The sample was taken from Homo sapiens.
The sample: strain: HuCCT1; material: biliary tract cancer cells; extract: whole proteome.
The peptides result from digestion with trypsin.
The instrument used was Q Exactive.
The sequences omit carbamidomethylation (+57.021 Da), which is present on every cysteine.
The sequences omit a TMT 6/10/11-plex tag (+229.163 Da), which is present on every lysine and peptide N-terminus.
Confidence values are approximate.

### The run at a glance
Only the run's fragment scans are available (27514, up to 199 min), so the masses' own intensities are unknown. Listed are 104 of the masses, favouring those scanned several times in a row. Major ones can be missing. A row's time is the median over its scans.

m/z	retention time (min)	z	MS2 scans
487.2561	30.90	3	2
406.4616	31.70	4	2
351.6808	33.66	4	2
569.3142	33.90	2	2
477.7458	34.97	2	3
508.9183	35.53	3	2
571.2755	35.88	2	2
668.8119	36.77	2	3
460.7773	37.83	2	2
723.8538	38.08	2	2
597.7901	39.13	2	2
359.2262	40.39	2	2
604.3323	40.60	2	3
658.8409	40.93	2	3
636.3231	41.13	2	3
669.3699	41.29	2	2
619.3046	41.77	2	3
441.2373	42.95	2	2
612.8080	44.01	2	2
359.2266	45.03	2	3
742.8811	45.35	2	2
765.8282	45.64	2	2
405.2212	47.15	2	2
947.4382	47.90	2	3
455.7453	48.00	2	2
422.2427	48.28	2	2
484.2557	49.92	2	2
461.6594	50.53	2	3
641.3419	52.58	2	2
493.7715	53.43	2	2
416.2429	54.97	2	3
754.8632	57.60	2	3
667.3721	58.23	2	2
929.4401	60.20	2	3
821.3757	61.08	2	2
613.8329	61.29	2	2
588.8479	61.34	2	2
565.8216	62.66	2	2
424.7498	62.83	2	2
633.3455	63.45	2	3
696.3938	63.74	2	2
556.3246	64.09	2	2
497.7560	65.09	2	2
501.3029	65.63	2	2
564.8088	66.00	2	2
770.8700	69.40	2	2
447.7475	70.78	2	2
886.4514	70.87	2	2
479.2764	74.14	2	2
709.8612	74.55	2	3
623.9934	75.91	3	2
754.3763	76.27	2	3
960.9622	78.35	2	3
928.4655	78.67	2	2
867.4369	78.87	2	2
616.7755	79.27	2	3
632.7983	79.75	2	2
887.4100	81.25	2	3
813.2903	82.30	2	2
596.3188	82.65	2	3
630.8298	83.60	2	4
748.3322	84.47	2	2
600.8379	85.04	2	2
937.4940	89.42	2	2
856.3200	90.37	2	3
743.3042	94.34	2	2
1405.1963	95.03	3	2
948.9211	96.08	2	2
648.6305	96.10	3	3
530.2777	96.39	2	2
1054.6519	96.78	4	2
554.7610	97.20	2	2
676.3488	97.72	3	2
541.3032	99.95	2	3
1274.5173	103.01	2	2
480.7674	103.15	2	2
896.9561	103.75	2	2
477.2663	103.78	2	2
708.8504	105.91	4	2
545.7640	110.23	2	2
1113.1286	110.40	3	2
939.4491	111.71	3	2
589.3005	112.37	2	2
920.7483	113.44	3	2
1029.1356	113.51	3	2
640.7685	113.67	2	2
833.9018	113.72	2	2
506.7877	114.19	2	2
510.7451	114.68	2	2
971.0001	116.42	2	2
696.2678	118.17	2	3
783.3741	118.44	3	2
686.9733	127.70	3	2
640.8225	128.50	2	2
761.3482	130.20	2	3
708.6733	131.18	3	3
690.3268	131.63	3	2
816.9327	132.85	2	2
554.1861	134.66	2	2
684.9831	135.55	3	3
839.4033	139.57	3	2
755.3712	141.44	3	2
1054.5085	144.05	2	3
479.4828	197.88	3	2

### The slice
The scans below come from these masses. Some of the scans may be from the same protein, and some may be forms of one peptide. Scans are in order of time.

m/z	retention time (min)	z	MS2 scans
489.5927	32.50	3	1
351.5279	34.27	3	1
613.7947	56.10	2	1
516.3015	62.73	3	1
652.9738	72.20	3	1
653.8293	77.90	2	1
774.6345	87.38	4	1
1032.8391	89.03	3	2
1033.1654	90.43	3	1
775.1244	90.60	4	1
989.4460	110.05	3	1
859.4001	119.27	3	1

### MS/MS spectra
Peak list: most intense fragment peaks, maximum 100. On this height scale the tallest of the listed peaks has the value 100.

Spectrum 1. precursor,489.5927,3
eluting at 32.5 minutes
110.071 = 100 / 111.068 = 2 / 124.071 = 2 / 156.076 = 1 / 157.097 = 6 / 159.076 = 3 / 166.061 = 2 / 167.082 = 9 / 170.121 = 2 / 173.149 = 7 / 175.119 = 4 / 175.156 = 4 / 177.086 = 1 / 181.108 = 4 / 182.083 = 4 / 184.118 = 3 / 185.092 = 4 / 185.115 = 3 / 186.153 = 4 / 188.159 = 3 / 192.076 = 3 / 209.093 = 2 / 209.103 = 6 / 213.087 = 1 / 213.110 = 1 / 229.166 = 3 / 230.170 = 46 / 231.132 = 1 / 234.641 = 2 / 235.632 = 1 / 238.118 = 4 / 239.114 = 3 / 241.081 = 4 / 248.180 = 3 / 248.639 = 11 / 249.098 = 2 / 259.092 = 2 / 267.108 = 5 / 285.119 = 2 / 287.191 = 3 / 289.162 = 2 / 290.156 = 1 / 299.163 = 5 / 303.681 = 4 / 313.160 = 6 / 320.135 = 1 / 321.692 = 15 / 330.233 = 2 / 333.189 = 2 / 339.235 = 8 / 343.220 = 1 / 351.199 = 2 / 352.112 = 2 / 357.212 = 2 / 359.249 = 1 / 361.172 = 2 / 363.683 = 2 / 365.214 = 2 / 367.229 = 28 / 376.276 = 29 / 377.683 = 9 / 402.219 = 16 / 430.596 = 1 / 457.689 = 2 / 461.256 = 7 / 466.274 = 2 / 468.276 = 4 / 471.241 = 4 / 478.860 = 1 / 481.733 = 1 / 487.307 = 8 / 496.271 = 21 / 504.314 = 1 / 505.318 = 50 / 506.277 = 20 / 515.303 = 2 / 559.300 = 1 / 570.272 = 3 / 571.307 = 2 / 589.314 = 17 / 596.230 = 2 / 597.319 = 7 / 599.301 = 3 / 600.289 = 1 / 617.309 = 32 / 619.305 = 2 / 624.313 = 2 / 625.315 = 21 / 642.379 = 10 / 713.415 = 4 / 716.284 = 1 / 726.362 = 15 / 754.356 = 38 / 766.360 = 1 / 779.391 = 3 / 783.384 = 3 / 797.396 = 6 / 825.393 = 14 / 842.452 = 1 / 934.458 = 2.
Ion assignments:
376.28 → y_1 +K
505.32 → y_2 +E
642.38 → y_3 +H
321.69 → y_3²⁺
713.42 → y_4 +A
357.21 → y_4²⁺
842.45 → y_5 +E
367.23 → b_1 +H
184.12 → b_1²⁺
496.27 → b_2 +E
248.64 → b_2²⁺
625.32 → b_3 +E
313.16 → b_3²⁺
754.36 → b_4 +E
377.68 → b_4²⁺
825.39 → b_5 +A
481.73 → b_6²⁺ +H
359.25 → y_1-NH3
487.31 → y_2-H2O
339.24 → a_1
468.28 → a_2
597.32 → a_3
726.36 → a_4
797.40 → a_5
181.11 → int. AH-CO
209.10 → int. AH
239.11 → int. HE-CO
241.08 → int. EE-H2O
249.10 → int. HE-H2O
259.09 → int. EE
267.11 → int. HE
110.07 → imm H
230.17 → tag ion
Peptide call: HEEEAHEK (99%)
Protein: Citron Rho-interacting kinase (CIT, O14578)

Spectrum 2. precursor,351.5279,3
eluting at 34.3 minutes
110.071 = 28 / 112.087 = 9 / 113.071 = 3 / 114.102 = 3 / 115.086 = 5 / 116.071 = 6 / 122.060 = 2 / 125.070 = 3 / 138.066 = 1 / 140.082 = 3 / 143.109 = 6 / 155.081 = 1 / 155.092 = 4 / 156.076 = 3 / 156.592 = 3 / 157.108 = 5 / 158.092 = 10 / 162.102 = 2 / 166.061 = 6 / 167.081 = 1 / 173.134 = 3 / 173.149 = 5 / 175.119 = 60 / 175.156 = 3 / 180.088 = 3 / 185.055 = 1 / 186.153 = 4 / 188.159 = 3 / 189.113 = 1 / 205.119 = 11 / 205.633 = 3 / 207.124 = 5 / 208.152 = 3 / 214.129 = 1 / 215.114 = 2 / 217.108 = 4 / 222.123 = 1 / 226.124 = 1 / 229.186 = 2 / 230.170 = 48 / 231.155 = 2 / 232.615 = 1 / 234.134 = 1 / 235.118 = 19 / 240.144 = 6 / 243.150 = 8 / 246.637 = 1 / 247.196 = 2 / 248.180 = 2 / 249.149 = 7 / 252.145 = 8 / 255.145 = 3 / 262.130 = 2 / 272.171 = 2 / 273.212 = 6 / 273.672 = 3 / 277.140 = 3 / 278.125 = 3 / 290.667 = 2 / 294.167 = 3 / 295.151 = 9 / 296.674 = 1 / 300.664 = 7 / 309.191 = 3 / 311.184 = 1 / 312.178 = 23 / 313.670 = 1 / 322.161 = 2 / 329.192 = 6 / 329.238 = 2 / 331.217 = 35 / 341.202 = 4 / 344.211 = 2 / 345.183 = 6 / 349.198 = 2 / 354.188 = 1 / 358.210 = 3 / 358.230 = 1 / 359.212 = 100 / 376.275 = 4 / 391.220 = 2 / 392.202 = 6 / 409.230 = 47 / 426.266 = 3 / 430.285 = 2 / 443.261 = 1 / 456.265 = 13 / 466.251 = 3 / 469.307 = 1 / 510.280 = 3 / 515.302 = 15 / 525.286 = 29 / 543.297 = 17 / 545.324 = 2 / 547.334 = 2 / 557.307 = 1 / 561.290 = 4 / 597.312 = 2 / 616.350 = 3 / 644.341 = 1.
Ion assignments:
175.12 → y_1 +R
312.18 → y_2 +H
156.59 → y_2²⁺
409.23 → y_3 +P
205.12 → y_3²⁺
510.28 → y_4 +T
597.31 → y_5 +S
359.21 → b_1 +E
456.27 → b_2 +P
543.30 → b_3 +S
644.34 → b_4 +T
157.11 → y_1-H2O
158.09 → y_1-NH3
294.17 → y_2-H2O
295.15 → y_2-NH3
391.22 → y_3-H2O
392.20 → y_3-NH3
246.64 → y_4-H2O²⁺
525.29 → b_3-H2O
331.22 → a_1
515.30 → a_3
616.35 → a_4
207.12 → int. PH-CO
235.12 → int. PH
110.07 → imm H
112.09 → imm R-NH3
230.17 → tag ion
Peptide call: EPSTPHR (99%)
Protein: Citron Rho-interacting kinase (CIT, O14578)

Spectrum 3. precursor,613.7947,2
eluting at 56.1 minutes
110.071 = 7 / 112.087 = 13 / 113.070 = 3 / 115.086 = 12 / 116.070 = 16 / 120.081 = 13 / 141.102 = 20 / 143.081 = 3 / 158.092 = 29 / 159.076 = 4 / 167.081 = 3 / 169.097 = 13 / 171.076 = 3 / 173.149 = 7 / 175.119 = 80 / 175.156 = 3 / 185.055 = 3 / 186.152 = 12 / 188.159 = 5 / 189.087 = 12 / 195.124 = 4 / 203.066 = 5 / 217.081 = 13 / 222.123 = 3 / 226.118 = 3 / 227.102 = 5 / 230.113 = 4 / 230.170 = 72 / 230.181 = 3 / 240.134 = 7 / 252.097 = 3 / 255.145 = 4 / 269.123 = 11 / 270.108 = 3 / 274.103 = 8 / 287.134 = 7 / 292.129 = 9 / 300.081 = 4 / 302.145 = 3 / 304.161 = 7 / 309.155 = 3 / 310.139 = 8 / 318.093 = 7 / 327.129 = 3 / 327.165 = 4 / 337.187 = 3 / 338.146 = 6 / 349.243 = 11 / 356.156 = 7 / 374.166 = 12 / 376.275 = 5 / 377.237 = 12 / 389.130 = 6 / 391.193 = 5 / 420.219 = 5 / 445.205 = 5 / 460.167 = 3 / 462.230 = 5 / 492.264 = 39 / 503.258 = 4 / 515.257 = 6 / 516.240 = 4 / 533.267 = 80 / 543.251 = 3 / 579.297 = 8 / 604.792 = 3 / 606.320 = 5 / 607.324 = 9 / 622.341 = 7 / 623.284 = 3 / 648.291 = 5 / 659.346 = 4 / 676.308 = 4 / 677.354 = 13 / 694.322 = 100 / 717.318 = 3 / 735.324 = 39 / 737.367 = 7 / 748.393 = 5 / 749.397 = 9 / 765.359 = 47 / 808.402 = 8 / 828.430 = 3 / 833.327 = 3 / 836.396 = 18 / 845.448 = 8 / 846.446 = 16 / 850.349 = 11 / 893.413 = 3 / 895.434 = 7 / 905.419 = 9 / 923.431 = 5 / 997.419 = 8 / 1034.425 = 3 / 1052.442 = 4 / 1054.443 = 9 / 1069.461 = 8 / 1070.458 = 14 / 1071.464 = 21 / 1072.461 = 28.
Ion assignments:
175.12 → y_1 +R
304.16 → y_2 +Q(deam)
391.19 → y_3 +S
462.23 → y_4 +A
533.27 → y_5 +A
648.29 → y_6 +D
735.32 → y_7 +S
850.35 → y_8 +D
377.24 → b_1 +F
492.26 → b_2 +D
579.30 → b_3 +S
694.32 → b_4 +D
765.36 → b_5 +A
836.40 → b_6 +A
923.43 → b_7 +S
158.09 → y_1-NH3
287.13 → y_2-NH3
374.17 → y_3-NH3
445.21 → y_4-NH3
515.26 → y_5-H2O
516.24 → y_5-NH3
717.32 → y_7-H2O
833.33 → y_8-NH3
676.31 → b_4-H2O
905.42 → b_7-H2O
349.24 → a_1
737.37 → a_5
808.40 → a_6
895.43 → a_7
604.79 → precursor-H2O²⁺
115.09 → int. AA-CO
143.08 → int. AA
159.08 → int. AS
185.06 → int. DS-H2O
189.09 → int. SQ(deam)-CO
203.07 → int. DS
217.08 → int. SQ(deam)
230.11 → int. AAS
274.10 → int. SDA
300.08 → int. DSD-H2O
318.09 → int. DSD
389.13 → int. DSDA
112.09 → imm R-NH3
120.08 → imm F
230.17 → tag ion
Peptide call: FDSDAASQ(deam)R (99%)
Protein: HLA class I histocompatibility antigen, A alpha chain (HLA-A, P04439)

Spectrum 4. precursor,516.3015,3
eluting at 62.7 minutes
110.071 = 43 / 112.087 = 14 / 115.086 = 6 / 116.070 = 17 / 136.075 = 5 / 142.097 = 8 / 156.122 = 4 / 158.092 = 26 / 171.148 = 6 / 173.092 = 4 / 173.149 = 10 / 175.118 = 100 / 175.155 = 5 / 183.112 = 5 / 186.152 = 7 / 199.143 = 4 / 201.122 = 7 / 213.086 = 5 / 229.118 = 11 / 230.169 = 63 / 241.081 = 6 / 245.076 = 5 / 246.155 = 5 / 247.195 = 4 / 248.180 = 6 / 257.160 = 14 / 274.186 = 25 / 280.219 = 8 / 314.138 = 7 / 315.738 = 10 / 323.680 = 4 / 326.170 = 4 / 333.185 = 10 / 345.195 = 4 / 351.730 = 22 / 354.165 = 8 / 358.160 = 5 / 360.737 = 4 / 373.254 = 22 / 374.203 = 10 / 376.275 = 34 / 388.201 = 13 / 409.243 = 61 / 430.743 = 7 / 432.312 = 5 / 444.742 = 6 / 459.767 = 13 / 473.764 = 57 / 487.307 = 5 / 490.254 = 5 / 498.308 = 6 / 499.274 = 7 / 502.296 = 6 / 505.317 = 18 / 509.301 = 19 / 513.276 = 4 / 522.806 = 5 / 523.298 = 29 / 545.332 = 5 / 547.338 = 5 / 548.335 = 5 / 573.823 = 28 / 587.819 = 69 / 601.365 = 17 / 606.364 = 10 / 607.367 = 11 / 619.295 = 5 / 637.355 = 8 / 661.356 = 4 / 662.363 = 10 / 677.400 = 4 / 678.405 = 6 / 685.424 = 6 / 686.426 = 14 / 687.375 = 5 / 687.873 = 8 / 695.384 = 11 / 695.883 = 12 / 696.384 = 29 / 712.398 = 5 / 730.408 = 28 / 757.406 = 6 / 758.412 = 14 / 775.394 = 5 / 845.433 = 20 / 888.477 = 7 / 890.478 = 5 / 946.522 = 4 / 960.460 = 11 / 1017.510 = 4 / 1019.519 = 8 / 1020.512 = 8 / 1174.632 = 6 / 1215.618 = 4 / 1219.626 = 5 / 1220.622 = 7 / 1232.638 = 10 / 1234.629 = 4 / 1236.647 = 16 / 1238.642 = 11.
Ion assignments:
175.12 → y_1 +R
274.19 → y_2 +V
373.25 → y_3 +V
502.30 → y_4 +Q(deam)
601.37 → y_5 +V
730.41 → y_6 +E
845.43 → y_7 +D
960.46 → y_8 +D
351.73 → b_2²⁺ +KD
409.24 → b_3²⁺ +D
946.52 → b_4 +E
473.76 → b_4²⁺
523.30 → b_5²⁺ +V
1174.63 → b_6 +Q(deam)
587.82 → b_6²⁺
637.36 → b_7²⁺ +V
158.09 → y_1-NH3
257.16 → y_2-NH3
712.40 → y_6-H2O
685.42 → b_2-NH3
171.15 → int. VV-CO
199.14 → int. VV
201.12 → int. EV-CO
229.12 → int. EV
245.08 → int. DE
358.16 → int. EVQ(deam)
112.09 → imm R-NH3
230.17 → tag ion
Peptide call: KDDEVQ(deam)VVR (99%)
Protein: Ribosomal protein uL24-like (RPL26L1, Q9UNX3) (or a close relative)

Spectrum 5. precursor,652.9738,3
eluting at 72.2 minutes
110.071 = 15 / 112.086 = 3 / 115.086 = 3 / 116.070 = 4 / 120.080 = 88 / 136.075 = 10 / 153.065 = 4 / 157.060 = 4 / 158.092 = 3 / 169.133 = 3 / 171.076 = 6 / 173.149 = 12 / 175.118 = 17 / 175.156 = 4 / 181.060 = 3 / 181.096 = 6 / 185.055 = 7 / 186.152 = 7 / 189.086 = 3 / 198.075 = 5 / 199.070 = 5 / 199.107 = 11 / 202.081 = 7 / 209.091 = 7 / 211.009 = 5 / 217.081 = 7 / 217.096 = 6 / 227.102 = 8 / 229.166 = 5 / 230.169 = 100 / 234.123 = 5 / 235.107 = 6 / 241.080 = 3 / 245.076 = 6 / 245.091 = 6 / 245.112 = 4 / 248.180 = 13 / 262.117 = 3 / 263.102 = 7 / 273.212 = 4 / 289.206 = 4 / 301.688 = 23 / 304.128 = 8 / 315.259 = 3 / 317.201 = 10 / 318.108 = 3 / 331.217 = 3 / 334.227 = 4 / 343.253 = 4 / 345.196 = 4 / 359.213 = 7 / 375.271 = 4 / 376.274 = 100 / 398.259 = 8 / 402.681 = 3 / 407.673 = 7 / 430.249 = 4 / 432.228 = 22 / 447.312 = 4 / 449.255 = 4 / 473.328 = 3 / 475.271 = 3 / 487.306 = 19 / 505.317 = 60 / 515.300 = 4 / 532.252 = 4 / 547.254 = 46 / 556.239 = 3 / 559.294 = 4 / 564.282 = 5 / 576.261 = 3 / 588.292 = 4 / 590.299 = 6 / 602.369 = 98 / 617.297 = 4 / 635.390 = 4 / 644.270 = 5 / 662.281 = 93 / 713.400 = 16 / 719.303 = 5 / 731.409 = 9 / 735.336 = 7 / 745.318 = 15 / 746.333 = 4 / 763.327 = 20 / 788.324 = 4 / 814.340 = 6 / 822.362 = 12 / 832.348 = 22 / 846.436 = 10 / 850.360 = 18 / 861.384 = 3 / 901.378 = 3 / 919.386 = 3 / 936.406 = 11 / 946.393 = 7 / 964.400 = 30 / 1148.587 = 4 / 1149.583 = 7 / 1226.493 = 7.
Ion assignments:
376.27 → y_1 +K
505.32 → y_2 +E
602.37 → y_3 +P
301.69 → y_3²⁺
731.41 → y_4 +E
846.44 → y_5 +D
317.20 → b_1 +S
432.23 → b_2 +D
547.25 → b_3 +D
662.28 → b_4 +D
763.33 → b_5 +T
850.36 → b_6 +S
964.40 → b_7 +N
1226.49 → b_9 +FD
487.31 → y_2-H2O
713.40 → y_4-H2O
644.27 → b_4-H2O
745.32 → b_5-H2O
832.35 → b_6-H2O
946.39 → b_7-H2O
289.21 → a_1
735.34 → a_5
822.36 → a_6
936.41 → a_7
171.08 → int. TS-H2O
189.09 → int. TS
199.07 → int. DT-H2O
199.11 → int. EP-CO
202.08 → int. SN
209.09 → int. EP-H2O
217.08 → int. DT
227.10 → int. EP
234.12 → int. NF-CO
235.11 → int. FD-CO
245.08 → int. DE
262.12 → int. NF
263.10 → int. FD
120.08 → imm F
230.17 → tag ion
Peptide call: SDDDTSNFDEPEK (99%)
Protein: Citron Rho-interacting kinase (CIT, O14578)

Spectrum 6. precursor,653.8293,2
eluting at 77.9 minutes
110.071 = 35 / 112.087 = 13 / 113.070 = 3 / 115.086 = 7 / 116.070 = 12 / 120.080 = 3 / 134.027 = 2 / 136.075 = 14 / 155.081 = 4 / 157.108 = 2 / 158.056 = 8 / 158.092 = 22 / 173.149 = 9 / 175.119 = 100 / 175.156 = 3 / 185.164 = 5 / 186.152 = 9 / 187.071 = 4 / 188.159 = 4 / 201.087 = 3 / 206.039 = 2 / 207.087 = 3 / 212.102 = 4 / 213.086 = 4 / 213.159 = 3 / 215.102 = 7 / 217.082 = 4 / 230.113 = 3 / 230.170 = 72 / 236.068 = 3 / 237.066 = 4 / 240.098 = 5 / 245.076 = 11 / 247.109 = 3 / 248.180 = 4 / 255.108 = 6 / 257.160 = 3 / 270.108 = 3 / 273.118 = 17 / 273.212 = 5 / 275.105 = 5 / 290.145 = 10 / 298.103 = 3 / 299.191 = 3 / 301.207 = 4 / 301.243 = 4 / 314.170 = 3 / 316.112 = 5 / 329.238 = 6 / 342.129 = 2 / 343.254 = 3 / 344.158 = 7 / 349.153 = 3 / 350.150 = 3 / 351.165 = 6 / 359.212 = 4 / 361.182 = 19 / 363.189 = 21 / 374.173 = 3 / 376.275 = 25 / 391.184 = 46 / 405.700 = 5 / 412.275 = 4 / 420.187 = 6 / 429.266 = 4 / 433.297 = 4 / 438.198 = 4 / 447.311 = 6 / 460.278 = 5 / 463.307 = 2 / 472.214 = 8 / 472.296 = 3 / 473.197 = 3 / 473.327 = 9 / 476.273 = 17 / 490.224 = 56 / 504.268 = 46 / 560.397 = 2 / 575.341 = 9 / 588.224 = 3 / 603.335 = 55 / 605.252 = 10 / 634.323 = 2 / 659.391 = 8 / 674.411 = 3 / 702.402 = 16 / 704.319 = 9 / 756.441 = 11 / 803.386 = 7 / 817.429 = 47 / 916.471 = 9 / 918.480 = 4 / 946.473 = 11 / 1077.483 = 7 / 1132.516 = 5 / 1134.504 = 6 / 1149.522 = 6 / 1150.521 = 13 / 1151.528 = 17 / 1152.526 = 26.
Ion assignments:
175.12 → y_1 +R
290.15 → y_2 +D
490.22 → y_4 +AE
605.25 → y_5 +D
329.24 → b_1 +V
460.28 → b_2 +M
702.40 → b_4 +LE
817.43 → b_5 +D
157.11 → y_1-H2O
158.09 → y_1-NH3
273.12 → y_2-NH3
472.21 → y_4-H2O
473.20 → y_4-NH3
588.22 → y_5-NH3
301.24 → a_1
674.41 → a_4
298.10 → int. EDA-H2O
316.11 → int. EDA
374.17 → int. MLE
112.09 → imm R-NH3
230.17 → tag ion
Peptide call: VMLEDAEDR (65%) or VMLEDEADR (30%)
The peaks leave doubt about the order of one residue pair.
Protein: Lysine-specific demethylase 5A (KDM5A, P29375), if the peptide is right

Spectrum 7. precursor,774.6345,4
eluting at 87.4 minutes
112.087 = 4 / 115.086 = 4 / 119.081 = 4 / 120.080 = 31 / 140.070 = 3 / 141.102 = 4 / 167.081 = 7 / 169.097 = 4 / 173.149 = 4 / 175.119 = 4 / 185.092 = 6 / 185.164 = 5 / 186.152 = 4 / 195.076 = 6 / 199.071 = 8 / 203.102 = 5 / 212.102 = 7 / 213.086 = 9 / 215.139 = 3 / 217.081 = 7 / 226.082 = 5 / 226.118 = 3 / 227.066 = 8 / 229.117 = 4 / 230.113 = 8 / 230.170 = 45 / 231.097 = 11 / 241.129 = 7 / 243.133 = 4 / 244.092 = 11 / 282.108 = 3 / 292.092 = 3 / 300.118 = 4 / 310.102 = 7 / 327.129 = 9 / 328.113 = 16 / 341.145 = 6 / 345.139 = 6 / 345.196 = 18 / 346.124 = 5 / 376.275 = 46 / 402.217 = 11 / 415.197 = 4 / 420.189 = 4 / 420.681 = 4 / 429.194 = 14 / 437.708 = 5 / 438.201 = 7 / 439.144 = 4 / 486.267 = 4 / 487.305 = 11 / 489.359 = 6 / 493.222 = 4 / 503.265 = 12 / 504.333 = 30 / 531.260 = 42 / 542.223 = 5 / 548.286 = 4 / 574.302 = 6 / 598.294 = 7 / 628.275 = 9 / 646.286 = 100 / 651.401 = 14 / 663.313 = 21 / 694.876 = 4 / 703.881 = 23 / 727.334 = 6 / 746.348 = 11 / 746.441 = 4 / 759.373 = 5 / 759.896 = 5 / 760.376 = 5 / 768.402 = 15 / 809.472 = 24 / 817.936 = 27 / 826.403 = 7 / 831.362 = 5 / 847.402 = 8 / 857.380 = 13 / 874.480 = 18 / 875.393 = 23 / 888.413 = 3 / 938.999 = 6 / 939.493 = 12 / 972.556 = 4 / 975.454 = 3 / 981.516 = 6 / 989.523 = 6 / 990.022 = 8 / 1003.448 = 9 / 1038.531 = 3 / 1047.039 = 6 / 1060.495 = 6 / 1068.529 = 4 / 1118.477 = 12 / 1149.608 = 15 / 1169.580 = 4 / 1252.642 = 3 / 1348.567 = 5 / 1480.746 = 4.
Ion assignments:
376.28 → y_1 +K
504.33 → y_2 +Q
651.40 → y_3 +F
809.47 → y_5 +GT
981.52 → y_7 +GD
1149.61 → y_9 +PA
703.88 → y_11²⁺ +TR
768.40 → y_12²⁺ +E
817.94 → y_13²⁺ +V
874.48 → y_14²⁺ +L
939.00 → y_15²⁺ +E
989.52 → y_16²⁺ +T
1047.04 → y_17²⁺ +D
345.20 → b_1 +D
402.22 → b_2 +G
531.26 → b_3 +E
646.29 → b_4 +D
875.39 → b_6 +QT
1003.45 → b_7 +Q
1118.48 → b_8 +D
1348.57 → b_10 +TE
487.31 → y_2-NH3
694.88 → y_11-H2O²⁺
759.90 → y_12-NH3²⁺
1038.53 → y_17-NH3²⁺
628.28 → b_4-H2O
857.38 → b_6-H2O
503.27 → a_3
847.40 → a_6
975.45 → a_7
141.10 → int. PA-CO
169.10 → int. PA
199.07 → int. DT-H2O
203.10 → int. TE-CO
212.10 → int. QT-H2O
213.09 → int. TE-H2O
215.14 → int. EL-CO
217.08 → int. DT
226.12 → int. PAG
229.12 → int. VE
230.11 → int. QT
231.10 → int. TE
243.13 → int. EL
244.09 → int. DQ
327.13 → int. DQT-H2O
328.11 → int. DTE-H2O
341.15 → int. PAGD
345.14 → int. DQT
346.12 → int. DTE
486.27 → int. VETR
112.09 → imm R-NH3
120.08 → imm F
230.17 → tag ion
939.49 → y_15²⁺ iso1
990.02 → y_16²⁺ iso1
Peptide call: DGEDQTQDTELVETRPAGDGTFQK (99%)
Protein: HLA class I histocompatibility antigen, A alpha chain (HLA-A, P04439) (or a close relative)

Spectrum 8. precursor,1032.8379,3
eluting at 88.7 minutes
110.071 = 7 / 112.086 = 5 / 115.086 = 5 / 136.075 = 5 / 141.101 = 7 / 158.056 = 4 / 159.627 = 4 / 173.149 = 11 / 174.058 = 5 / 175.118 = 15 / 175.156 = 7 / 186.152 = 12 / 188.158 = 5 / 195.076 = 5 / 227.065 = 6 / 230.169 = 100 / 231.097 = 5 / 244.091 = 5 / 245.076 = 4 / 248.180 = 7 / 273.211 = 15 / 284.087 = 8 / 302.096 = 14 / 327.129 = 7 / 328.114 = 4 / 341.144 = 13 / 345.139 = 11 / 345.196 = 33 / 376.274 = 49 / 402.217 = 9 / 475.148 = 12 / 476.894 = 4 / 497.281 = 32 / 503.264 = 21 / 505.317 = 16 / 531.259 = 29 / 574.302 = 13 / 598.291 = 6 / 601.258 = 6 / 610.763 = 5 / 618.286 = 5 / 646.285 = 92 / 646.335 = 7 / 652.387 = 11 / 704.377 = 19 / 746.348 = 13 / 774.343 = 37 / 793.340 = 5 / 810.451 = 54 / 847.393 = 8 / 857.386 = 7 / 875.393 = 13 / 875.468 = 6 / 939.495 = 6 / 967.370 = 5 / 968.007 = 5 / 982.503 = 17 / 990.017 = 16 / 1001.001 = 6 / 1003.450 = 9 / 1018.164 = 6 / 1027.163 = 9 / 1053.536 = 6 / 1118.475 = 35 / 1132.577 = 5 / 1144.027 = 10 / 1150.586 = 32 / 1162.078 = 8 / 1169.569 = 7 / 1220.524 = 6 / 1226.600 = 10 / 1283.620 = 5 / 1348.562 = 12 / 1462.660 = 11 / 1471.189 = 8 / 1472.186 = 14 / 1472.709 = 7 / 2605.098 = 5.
Relative to scan 7, the neutral mass is about 0.98 Da heavier. Shared peaks include that scan's b_2, b_3, b_4, b_6, b_7, b_8, b_10 and y_1. Moved by the same mass: scan 7's y_2 to 505.32, y_3 to 652.39, y_5 to 810.45, y_7 to 982.50, y_9 to 1150.59.
Ion assignments:
376.27 → y_1 +K
505.32 → y_2 +Q(deam)
652.39 → y_3 +F
810.45 → y_5 +GT
982.50 → y_7 +GD
1053.54 → y_8 +A
1150.59 → y_9 +P
704.38 → y_11²⁺ +TR
939.50 → y_15²⁺
990.02 → y_16²⁺ +T
1162.08 → y_19²⁺ +TQD
1283.62 → y_21²⁺ +DQ
345.20 → b_1 +D
402.22 → b_2 +G
531.26 → b_3 +E
646.29 → b_4 +D
774.34 → b_5 +Q
875.39 → b_6 +T
1003.45 → b_7 +Q
1118.48 → b_8 +D
1348.56 → b_10 +TE
1144.03 → b_19²⁺
1132.58 → y_9-H2O
857.39 → b_6-H2O
503.26 → a_3
746.35 → a_5
847.39 → a_6
1027.16 → precursor-NH3³⁺
227.07 → int. ED-H2O
231.10 → int. TE
244.09 → int. DQ
245.08 → int. ED
284.09 → int. GED-H2O
302.10 → int. GED
327.13 → int. DQT-H2O
341.14 → int. PAGD
345.14 → int. DQT
112.09 → imm R-NH3
230.17 → tag ion
Peptide call: DGEDQTQDTELVETRPAGDGTFQ(deam)K (99%)
Protein: HLA class I histocompatibility antigen, A alpha chain (HLA-A, P04439) (or a close relative)

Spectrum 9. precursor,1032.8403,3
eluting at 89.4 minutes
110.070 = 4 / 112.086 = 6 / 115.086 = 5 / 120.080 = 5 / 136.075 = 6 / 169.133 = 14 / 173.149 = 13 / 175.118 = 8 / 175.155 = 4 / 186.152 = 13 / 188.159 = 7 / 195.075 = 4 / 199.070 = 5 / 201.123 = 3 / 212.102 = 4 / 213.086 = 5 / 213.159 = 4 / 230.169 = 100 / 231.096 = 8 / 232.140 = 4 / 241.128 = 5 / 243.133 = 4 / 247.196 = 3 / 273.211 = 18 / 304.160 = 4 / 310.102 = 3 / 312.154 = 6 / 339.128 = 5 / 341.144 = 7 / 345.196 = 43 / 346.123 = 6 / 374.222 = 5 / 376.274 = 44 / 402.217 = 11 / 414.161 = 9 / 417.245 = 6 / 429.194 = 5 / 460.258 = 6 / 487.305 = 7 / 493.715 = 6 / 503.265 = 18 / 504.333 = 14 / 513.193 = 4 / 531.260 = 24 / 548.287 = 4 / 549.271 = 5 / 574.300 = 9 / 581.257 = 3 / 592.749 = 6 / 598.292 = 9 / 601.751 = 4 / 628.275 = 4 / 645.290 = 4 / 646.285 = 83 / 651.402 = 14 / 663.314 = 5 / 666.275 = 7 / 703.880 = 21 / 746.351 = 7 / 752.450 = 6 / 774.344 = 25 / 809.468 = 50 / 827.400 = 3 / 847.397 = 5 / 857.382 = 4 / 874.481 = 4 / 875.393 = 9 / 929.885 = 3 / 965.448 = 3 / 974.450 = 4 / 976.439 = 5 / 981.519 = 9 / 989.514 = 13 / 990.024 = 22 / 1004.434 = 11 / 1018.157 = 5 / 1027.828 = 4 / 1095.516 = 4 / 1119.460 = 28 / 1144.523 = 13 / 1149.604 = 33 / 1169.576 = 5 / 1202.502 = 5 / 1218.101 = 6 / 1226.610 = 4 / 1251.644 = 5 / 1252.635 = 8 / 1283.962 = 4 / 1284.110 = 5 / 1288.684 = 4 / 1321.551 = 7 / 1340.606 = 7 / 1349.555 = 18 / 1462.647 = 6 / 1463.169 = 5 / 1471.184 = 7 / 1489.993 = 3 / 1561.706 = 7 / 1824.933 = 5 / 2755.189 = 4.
Same precursor as scan 8. A modification may sit on another residue here, which would move the fragments between the two sites. The peaks in common include that scan's b_1, b_2, b_3, b_4, b_5, b_6 and y_1.
Ion assignments:
376.27 → y_1 +K
504.33 → y_2 +Q
651.40 → y_3 +F
752.45 → y_4 +T
809.47 → y_5 +G
981.52 → y_7 +GD
1149.60 → y_9 +PA
703.88 → y_11²⁺ +TR
874.48 → y_14²⁺ +LVE
989.51 → y_16²⁺ +TE
345.20 → b_1 +D
402.22 → b_2 +G
531.26 → b_3 +E
646.29 → b_4 +D
774.34 → b_5 +Q
875.39 → b_6 +T
1004.43 → b_7 +Q(deam)
1119.46 → b_8 +D
1349.56 → b_10 +TE
1462.65 → b_11 +L
1561.71 → b_12 +V
974.45 → b_15²⁺ +ETR
1144.52 → b_19²⁺
487.31 → y_2-NH3
1288.68 → y_10-NH3
628.28 → b_4-H2O
857.38 → b_6-H2O
1202.50 → b_9-H2O
965.45 → b_15-H2O²⁺
374.22 → a_2
503.27 → a_3
746.35 → a_5
847.40 → a_6
976.44 → a_7
1321.55 → a_10
213.09 → int. TQ(deam)-H2O
213.16 → int. LV
231.10 → int. TQ(deam)
243.13 → int. EL
341.14 → int. PAGD
346.12 → int. TQ(deam)D
112.09 → imm R-NH3
120.08 → imm F
230.17 → tag ion
990.02 → y_16²⁺ iso1
Peptide call: DGEDQTQ(deam)DTELVETRPAGDGTFQK (99%)
Protein: HLA class I histocompatibility antigen, A alpha chain (HLA-A, P04439) (or a close relative)

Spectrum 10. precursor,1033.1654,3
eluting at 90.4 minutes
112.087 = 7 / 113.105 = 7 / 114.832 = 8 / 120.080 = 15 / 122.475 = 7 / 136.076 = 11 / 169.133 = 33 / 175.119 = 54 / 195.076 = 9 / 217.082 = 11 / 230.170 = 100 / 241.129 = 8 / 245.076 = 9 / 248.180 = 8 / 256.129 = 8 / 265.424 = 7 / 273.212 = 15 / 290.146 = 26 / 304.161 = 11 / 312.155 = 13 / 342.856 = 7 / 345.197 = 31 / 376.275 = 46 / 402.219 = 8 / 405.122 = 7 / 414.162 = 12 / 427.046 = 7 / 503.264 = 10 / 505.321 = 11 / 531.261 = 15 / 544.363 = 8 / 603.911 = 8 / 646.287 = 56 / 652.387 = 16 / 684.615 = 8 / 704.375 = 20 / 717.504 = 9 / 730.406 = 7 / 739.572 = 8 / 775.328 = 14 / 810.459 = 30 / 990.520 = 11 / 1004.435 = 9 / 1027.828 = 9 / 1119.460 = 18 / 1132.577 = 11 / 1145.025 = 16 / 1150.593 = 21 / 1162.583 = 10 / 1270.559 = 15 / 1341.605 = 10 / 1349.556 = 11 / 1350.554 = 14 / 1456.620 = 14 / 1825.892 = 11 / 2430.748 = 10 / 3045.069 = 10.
Relative to scan 9, this peptide measures about 0.98 Da heavier. Recurring here: scan 9's b_1, b_2, b_3, b_4, b_7, b_8, b_10 and y_1. Shifted by that mass: scan 9's b_5 to 775.33, y_2 to 505.32, y_3 to 652.39, y_5 to 810.46, y_9 to 1150.59.
Ion assignments:
376.28 → y_1 +K
505.32 → y_2 +Q(deam)
652.39 → y_3 +F
810.46 → y_5 +GT
1150.59 → y_9
704.38 → y_11²⁺ +TR
345.20 → b_1 +D
402.22 → b_2 +G
531.26 → b_3 +E
646.29 → b_4 +D
775.33 → b_5 +Q(deam)
1004.44 → b_7 +TQ
1119.46 → b_8 +D
1349.56 → b_10 +TE
1132.58 → y_9-H2O
503.26 → a_3
112.09 → imm R-NH3
120.08 → imm F
230.17 → tag ion
1350.55 → b_10 iso1
Peptide call: DGEDQ(deam)TQDTELVETRPAGDGTFQ(deam)K (90%) or DGEDQTQ(deam)DTELVETRPAGDGTFQ(deam)K (5%)
Positional isomers that this scan does not fully resolve.
Protein: HLA class I histocompatibility antigen, A alpha chain (HLA-A, P04439) (or a close relative)

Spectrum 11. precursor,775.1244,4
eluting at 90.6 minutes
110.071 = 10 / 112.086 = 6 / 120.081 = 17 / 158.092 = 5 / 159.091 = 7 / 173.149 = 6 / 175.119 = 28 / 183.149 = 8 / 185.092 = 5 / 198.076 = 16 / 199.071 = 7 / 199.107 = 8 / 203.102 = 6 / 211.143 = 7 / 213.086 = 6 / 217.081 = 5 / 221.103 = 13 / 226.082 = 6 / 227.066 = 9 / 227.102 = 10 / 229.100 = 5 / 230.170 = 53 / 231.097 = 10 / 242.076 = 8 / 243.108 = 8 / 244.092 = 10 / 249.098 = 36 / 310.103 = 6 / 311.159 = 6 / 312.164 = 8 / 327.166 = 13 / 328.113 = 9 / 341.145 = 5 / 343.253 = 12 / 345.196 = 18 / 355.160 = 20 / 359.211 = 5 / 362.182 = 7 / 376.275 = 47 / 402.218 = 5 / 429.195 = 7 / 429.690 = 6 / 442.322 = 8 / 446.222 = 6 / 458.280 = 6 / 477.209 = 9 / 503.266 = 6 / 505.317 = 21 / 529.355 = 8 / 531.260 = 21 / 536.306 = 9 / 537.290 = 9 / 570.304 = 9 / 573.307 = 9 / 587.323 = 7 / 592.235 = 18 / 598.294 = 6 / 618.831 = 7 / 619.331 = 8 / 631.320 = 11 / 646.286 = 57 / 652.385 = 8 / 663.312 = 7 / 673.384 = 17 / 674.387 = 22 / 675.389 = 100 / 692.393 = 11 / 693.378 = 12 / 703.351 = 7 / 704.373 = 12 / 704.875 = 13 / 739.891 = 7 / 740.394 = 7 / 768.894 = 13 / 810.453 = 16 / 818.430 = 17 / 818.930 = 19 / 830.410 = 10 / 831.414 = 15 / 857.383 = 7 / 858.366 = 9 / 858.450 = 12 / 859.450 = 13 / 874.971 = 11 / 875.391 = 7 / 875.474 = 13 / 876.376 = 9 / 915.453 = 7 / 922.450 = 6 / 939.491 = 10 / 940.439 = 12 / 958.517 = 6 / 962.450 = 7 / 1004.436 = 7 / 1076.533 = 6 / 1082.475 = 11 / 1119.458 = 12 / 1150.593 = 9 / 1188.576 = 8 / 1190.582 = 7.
The same neutral mass as scan 10, in a different charge state and at about the same time. A modification may sit on another residue here, which would move the fragments between the two sites. The peaks in common include that scan's b_7, b_8, y_1, y_2, y_3, y_5, y_9 and y_11²⁺.
Ion assignments:
376.28 → y_1 +K
505.32 → y_2 +Q(deam)
652.39 → y_3 +F
810.45 → y_5 +GT
1150.59 → y_9
704.37 → y_11²⁺ +TR
768.89 → y_12²⁺ +E
818.43 → y_13²⁺ +V
874.97 → y_14²⁺ +L
939.49 → y_15²⁺ +E
345.20 → b_1 +D
402.22 → b_2 +G
531.26 → b_3 +E
646.29 → b_4 +D
875.39 → b_6 +QT
1004.44 → b_7 +Q(deam)
1119.46 → b_8 +D
857.38 → b_6-H2O
858.37 → b_6-NH3
503.27 → a_3
244.09 → int. AGD
341.15 → int. PAGD
112.09 → imm R-NH3
120.08 → imm F
230.17 → tag ion
704.88 → y_11²⁺ iso1
818.93 → y_13²⁺ iso1
875.47 → y_14²⁺ iso1
Peptide call: DGEDQTQ(deam)DTELVETRPAGDGTFQ(deam)K (75%) or DGEDQ(deam)TQDTELVETRPAGDGTFQ(deam)K (20%)
Positional isomers that this scan does not fully resolve.
Protein: HLA class I histocompatibility antigen, A alpha chain (HLA-A, P04439) (or a close relative)

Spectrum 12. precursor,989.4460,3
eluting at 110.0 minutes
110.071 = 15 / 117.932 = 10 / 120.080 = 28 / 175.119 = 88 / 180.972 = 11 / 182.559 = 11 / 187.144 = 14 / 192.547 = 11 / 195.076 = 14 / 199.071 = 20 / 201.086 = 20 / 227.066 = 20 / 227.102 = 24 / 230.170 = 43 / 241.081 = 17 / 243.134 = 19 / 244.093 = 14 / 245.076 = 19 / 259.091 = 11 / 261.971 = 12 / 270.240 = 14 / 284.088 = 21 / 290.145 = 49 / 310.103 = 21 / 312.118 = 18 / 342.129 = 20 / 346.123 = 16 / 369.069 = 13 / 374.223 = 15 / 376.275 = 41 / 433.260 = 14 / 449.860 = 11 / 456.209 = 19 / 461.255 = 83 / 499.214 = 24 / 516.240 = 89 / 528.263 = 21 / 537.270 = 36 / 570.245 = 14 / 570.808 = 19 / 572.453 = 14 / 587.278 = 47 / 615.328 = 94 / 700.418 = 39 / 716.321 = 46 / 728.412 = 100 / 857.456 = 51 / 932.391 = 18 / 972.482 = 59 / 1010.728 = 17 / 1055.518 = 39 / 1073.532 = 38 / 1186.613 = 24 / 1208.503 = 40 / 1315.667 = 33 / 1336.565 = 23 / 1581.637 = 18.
Ion assignments:
175.12 → y_1 +R
290.15 → y_2 +D
516.24 → y_4 +PE
587.28 → y_5 +A
716.32 → y_6 +E
932.39 → y_8 +TD
1208.50 → y_10 +FE
1336.57 → y_12 +GA
374.22 → b_2 +GS
461.26 → b_3 +S
615.33 → b_5 +PG
728.41 → b_6 +I
857.46 → b_7 +Q(deam)
972.48 → b_8 +D
1073.53 → b_9 +T
1186.61 → b_10 +L
1315.67 → b_11 +E
499.21 → y_4-NH3
570.25 → y_5-NH3
1055.52 → b_9-H2O
433.26 → a_3
700.42 → a_6
201.09 → int. EA
227.10 → int. PE
243.13 → int. IQ(deam)
244.09 → int. DGA
245.08 → int. Q(deam)D
342.13 → int. PED
346.12 → int. Q(deam)DT
120.08 → imm F
230.17 → tag ion
Peptide call: GSSPGIQ(deam)DTLEAEDGAFETDEAPEDR (99%)
Protein: WD repeat-containing protein 3 (WDR3, Q9UNX4)

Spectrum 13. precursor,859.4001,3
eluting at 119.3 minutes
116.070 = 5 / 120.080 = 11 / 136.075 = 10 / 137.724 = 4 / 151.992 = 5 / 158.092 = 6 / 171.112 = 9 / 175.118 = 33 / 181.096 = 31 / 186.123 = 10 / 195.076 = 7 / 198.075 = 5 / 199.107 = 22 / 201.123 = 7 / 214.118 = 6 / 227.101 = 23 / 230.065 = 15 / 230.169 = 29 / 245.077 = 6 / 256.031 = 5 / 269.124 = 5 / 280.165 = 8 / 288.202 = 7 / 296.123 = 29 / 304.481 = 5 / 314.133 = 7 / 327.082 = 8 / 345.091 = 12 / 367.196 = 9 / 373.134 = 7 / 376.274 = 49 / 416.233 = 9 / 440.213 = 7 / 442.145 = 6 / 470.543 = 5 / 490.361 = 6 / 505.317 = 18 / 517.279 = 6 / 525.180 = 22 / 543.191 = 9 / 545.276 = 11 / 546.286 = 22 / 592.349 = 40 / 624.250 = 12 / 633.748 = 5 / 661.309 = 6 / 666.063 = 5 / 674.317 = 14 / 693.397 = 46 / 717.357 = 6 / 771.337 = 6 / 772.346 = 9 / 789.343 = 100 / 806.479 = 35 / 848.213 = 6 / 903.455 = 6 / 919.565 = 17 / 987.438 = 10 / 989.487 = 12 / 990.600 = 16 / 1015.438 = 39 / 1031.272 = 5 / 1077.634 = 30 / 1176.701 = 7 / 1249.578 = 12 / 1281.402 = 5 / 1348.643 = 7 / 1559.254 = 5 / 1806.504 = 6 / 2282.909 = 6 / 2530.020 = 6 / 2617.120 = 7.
Ion assignments:
175.12 → y_1 +R
546.29 → y_4 +EIQ(deam)
661.31 → y_5 +D
989.49 → y_8 +SLQ
1249.58 → y_10 +EM
1348.64 → y_11 +V
416.23 → b_2 +GE
545.28 → b_3 +E
674.32 → b_4 +E
789.34 → b_5 +D
1015.44 → b_7 +PE
158.09 → y_1-NH3
772.35 → y_6-NH3
771.34 → b_5-H2O
517.28 → a_3
987.44 → a_7
373.13 → int. QDE
440.21 → int. PEVN
230.17 → tag ion
Peptide call: GEEEDPEVNVEMSLQDEIQ(deam)R (98%)
Protein: WD repeat-containing protein 3 (WDR3, Q9UNX4)

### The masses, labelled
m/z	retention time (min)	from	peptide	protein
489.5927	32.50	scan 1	HEEEAHEK	CIT
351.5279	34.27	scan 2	EPSTPHR	CIT
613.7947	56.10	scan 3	FDSDAASQ(deam)R	HLA-A
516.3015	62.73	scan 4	KDDEVQ(deam)VVR	RPL26L1 (or a close relative)
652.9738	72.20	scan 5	SDDDTSNFDEPEK	CIT
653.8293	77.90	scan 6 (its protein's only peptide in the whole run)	VMLEDAEDR (uncertain)	KDM5A, if the peptide is right (rests on one peptide)
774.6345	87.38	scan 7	DGEDQTQDTELVETRPAGDGTFQK	HLA-A (or a close relative)
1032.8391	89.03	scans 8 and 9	DGEDQTQDTELVETRPAGDGTFQ(deam)K	HLA-A (or a close relative)
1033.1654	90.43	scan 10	DGEDQ(deam)TQDTELVETRPAGDGTFQ(deam)K (site uncertain)	HLA-A (or a close relative)
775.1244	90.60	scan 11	DGEDQTQ(deam)DTELVETRPAGDGTFQ(deam)K (site uncertain)	HLA-A (or a close relative)
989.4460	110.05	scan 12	GSSPGIQ(deam)DTLEAEDGAFETDEAPEDR	WDR3
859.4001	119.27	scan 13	GEEEDPEVNVEMSLQDEIQ(deam)R	WDR3

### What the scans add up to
- Scans 1, 2 and 5: 3 peptides of Citron Rho-interacting kinase (CIT, O14578). These scans cover residues 381-393, 749-756 and 1952-1958 of its 2027 residues.
- Scans 3, 7, 8, 9, 10 and 11: 2 peptides of HLA class I histocompatibility antigen, A alpha chain (HLA-A, P04439). These scans cover residues 60-68 and 244-267 of its 365 residues. 1 of the peptides could also come from a close relative.
- Scans 12 and 13: 2 peptides of WD repeat-containing protein 3 (WDR3, Q9UNX4). These scans cover residues 239-264 and 336-355 of its 943 residues.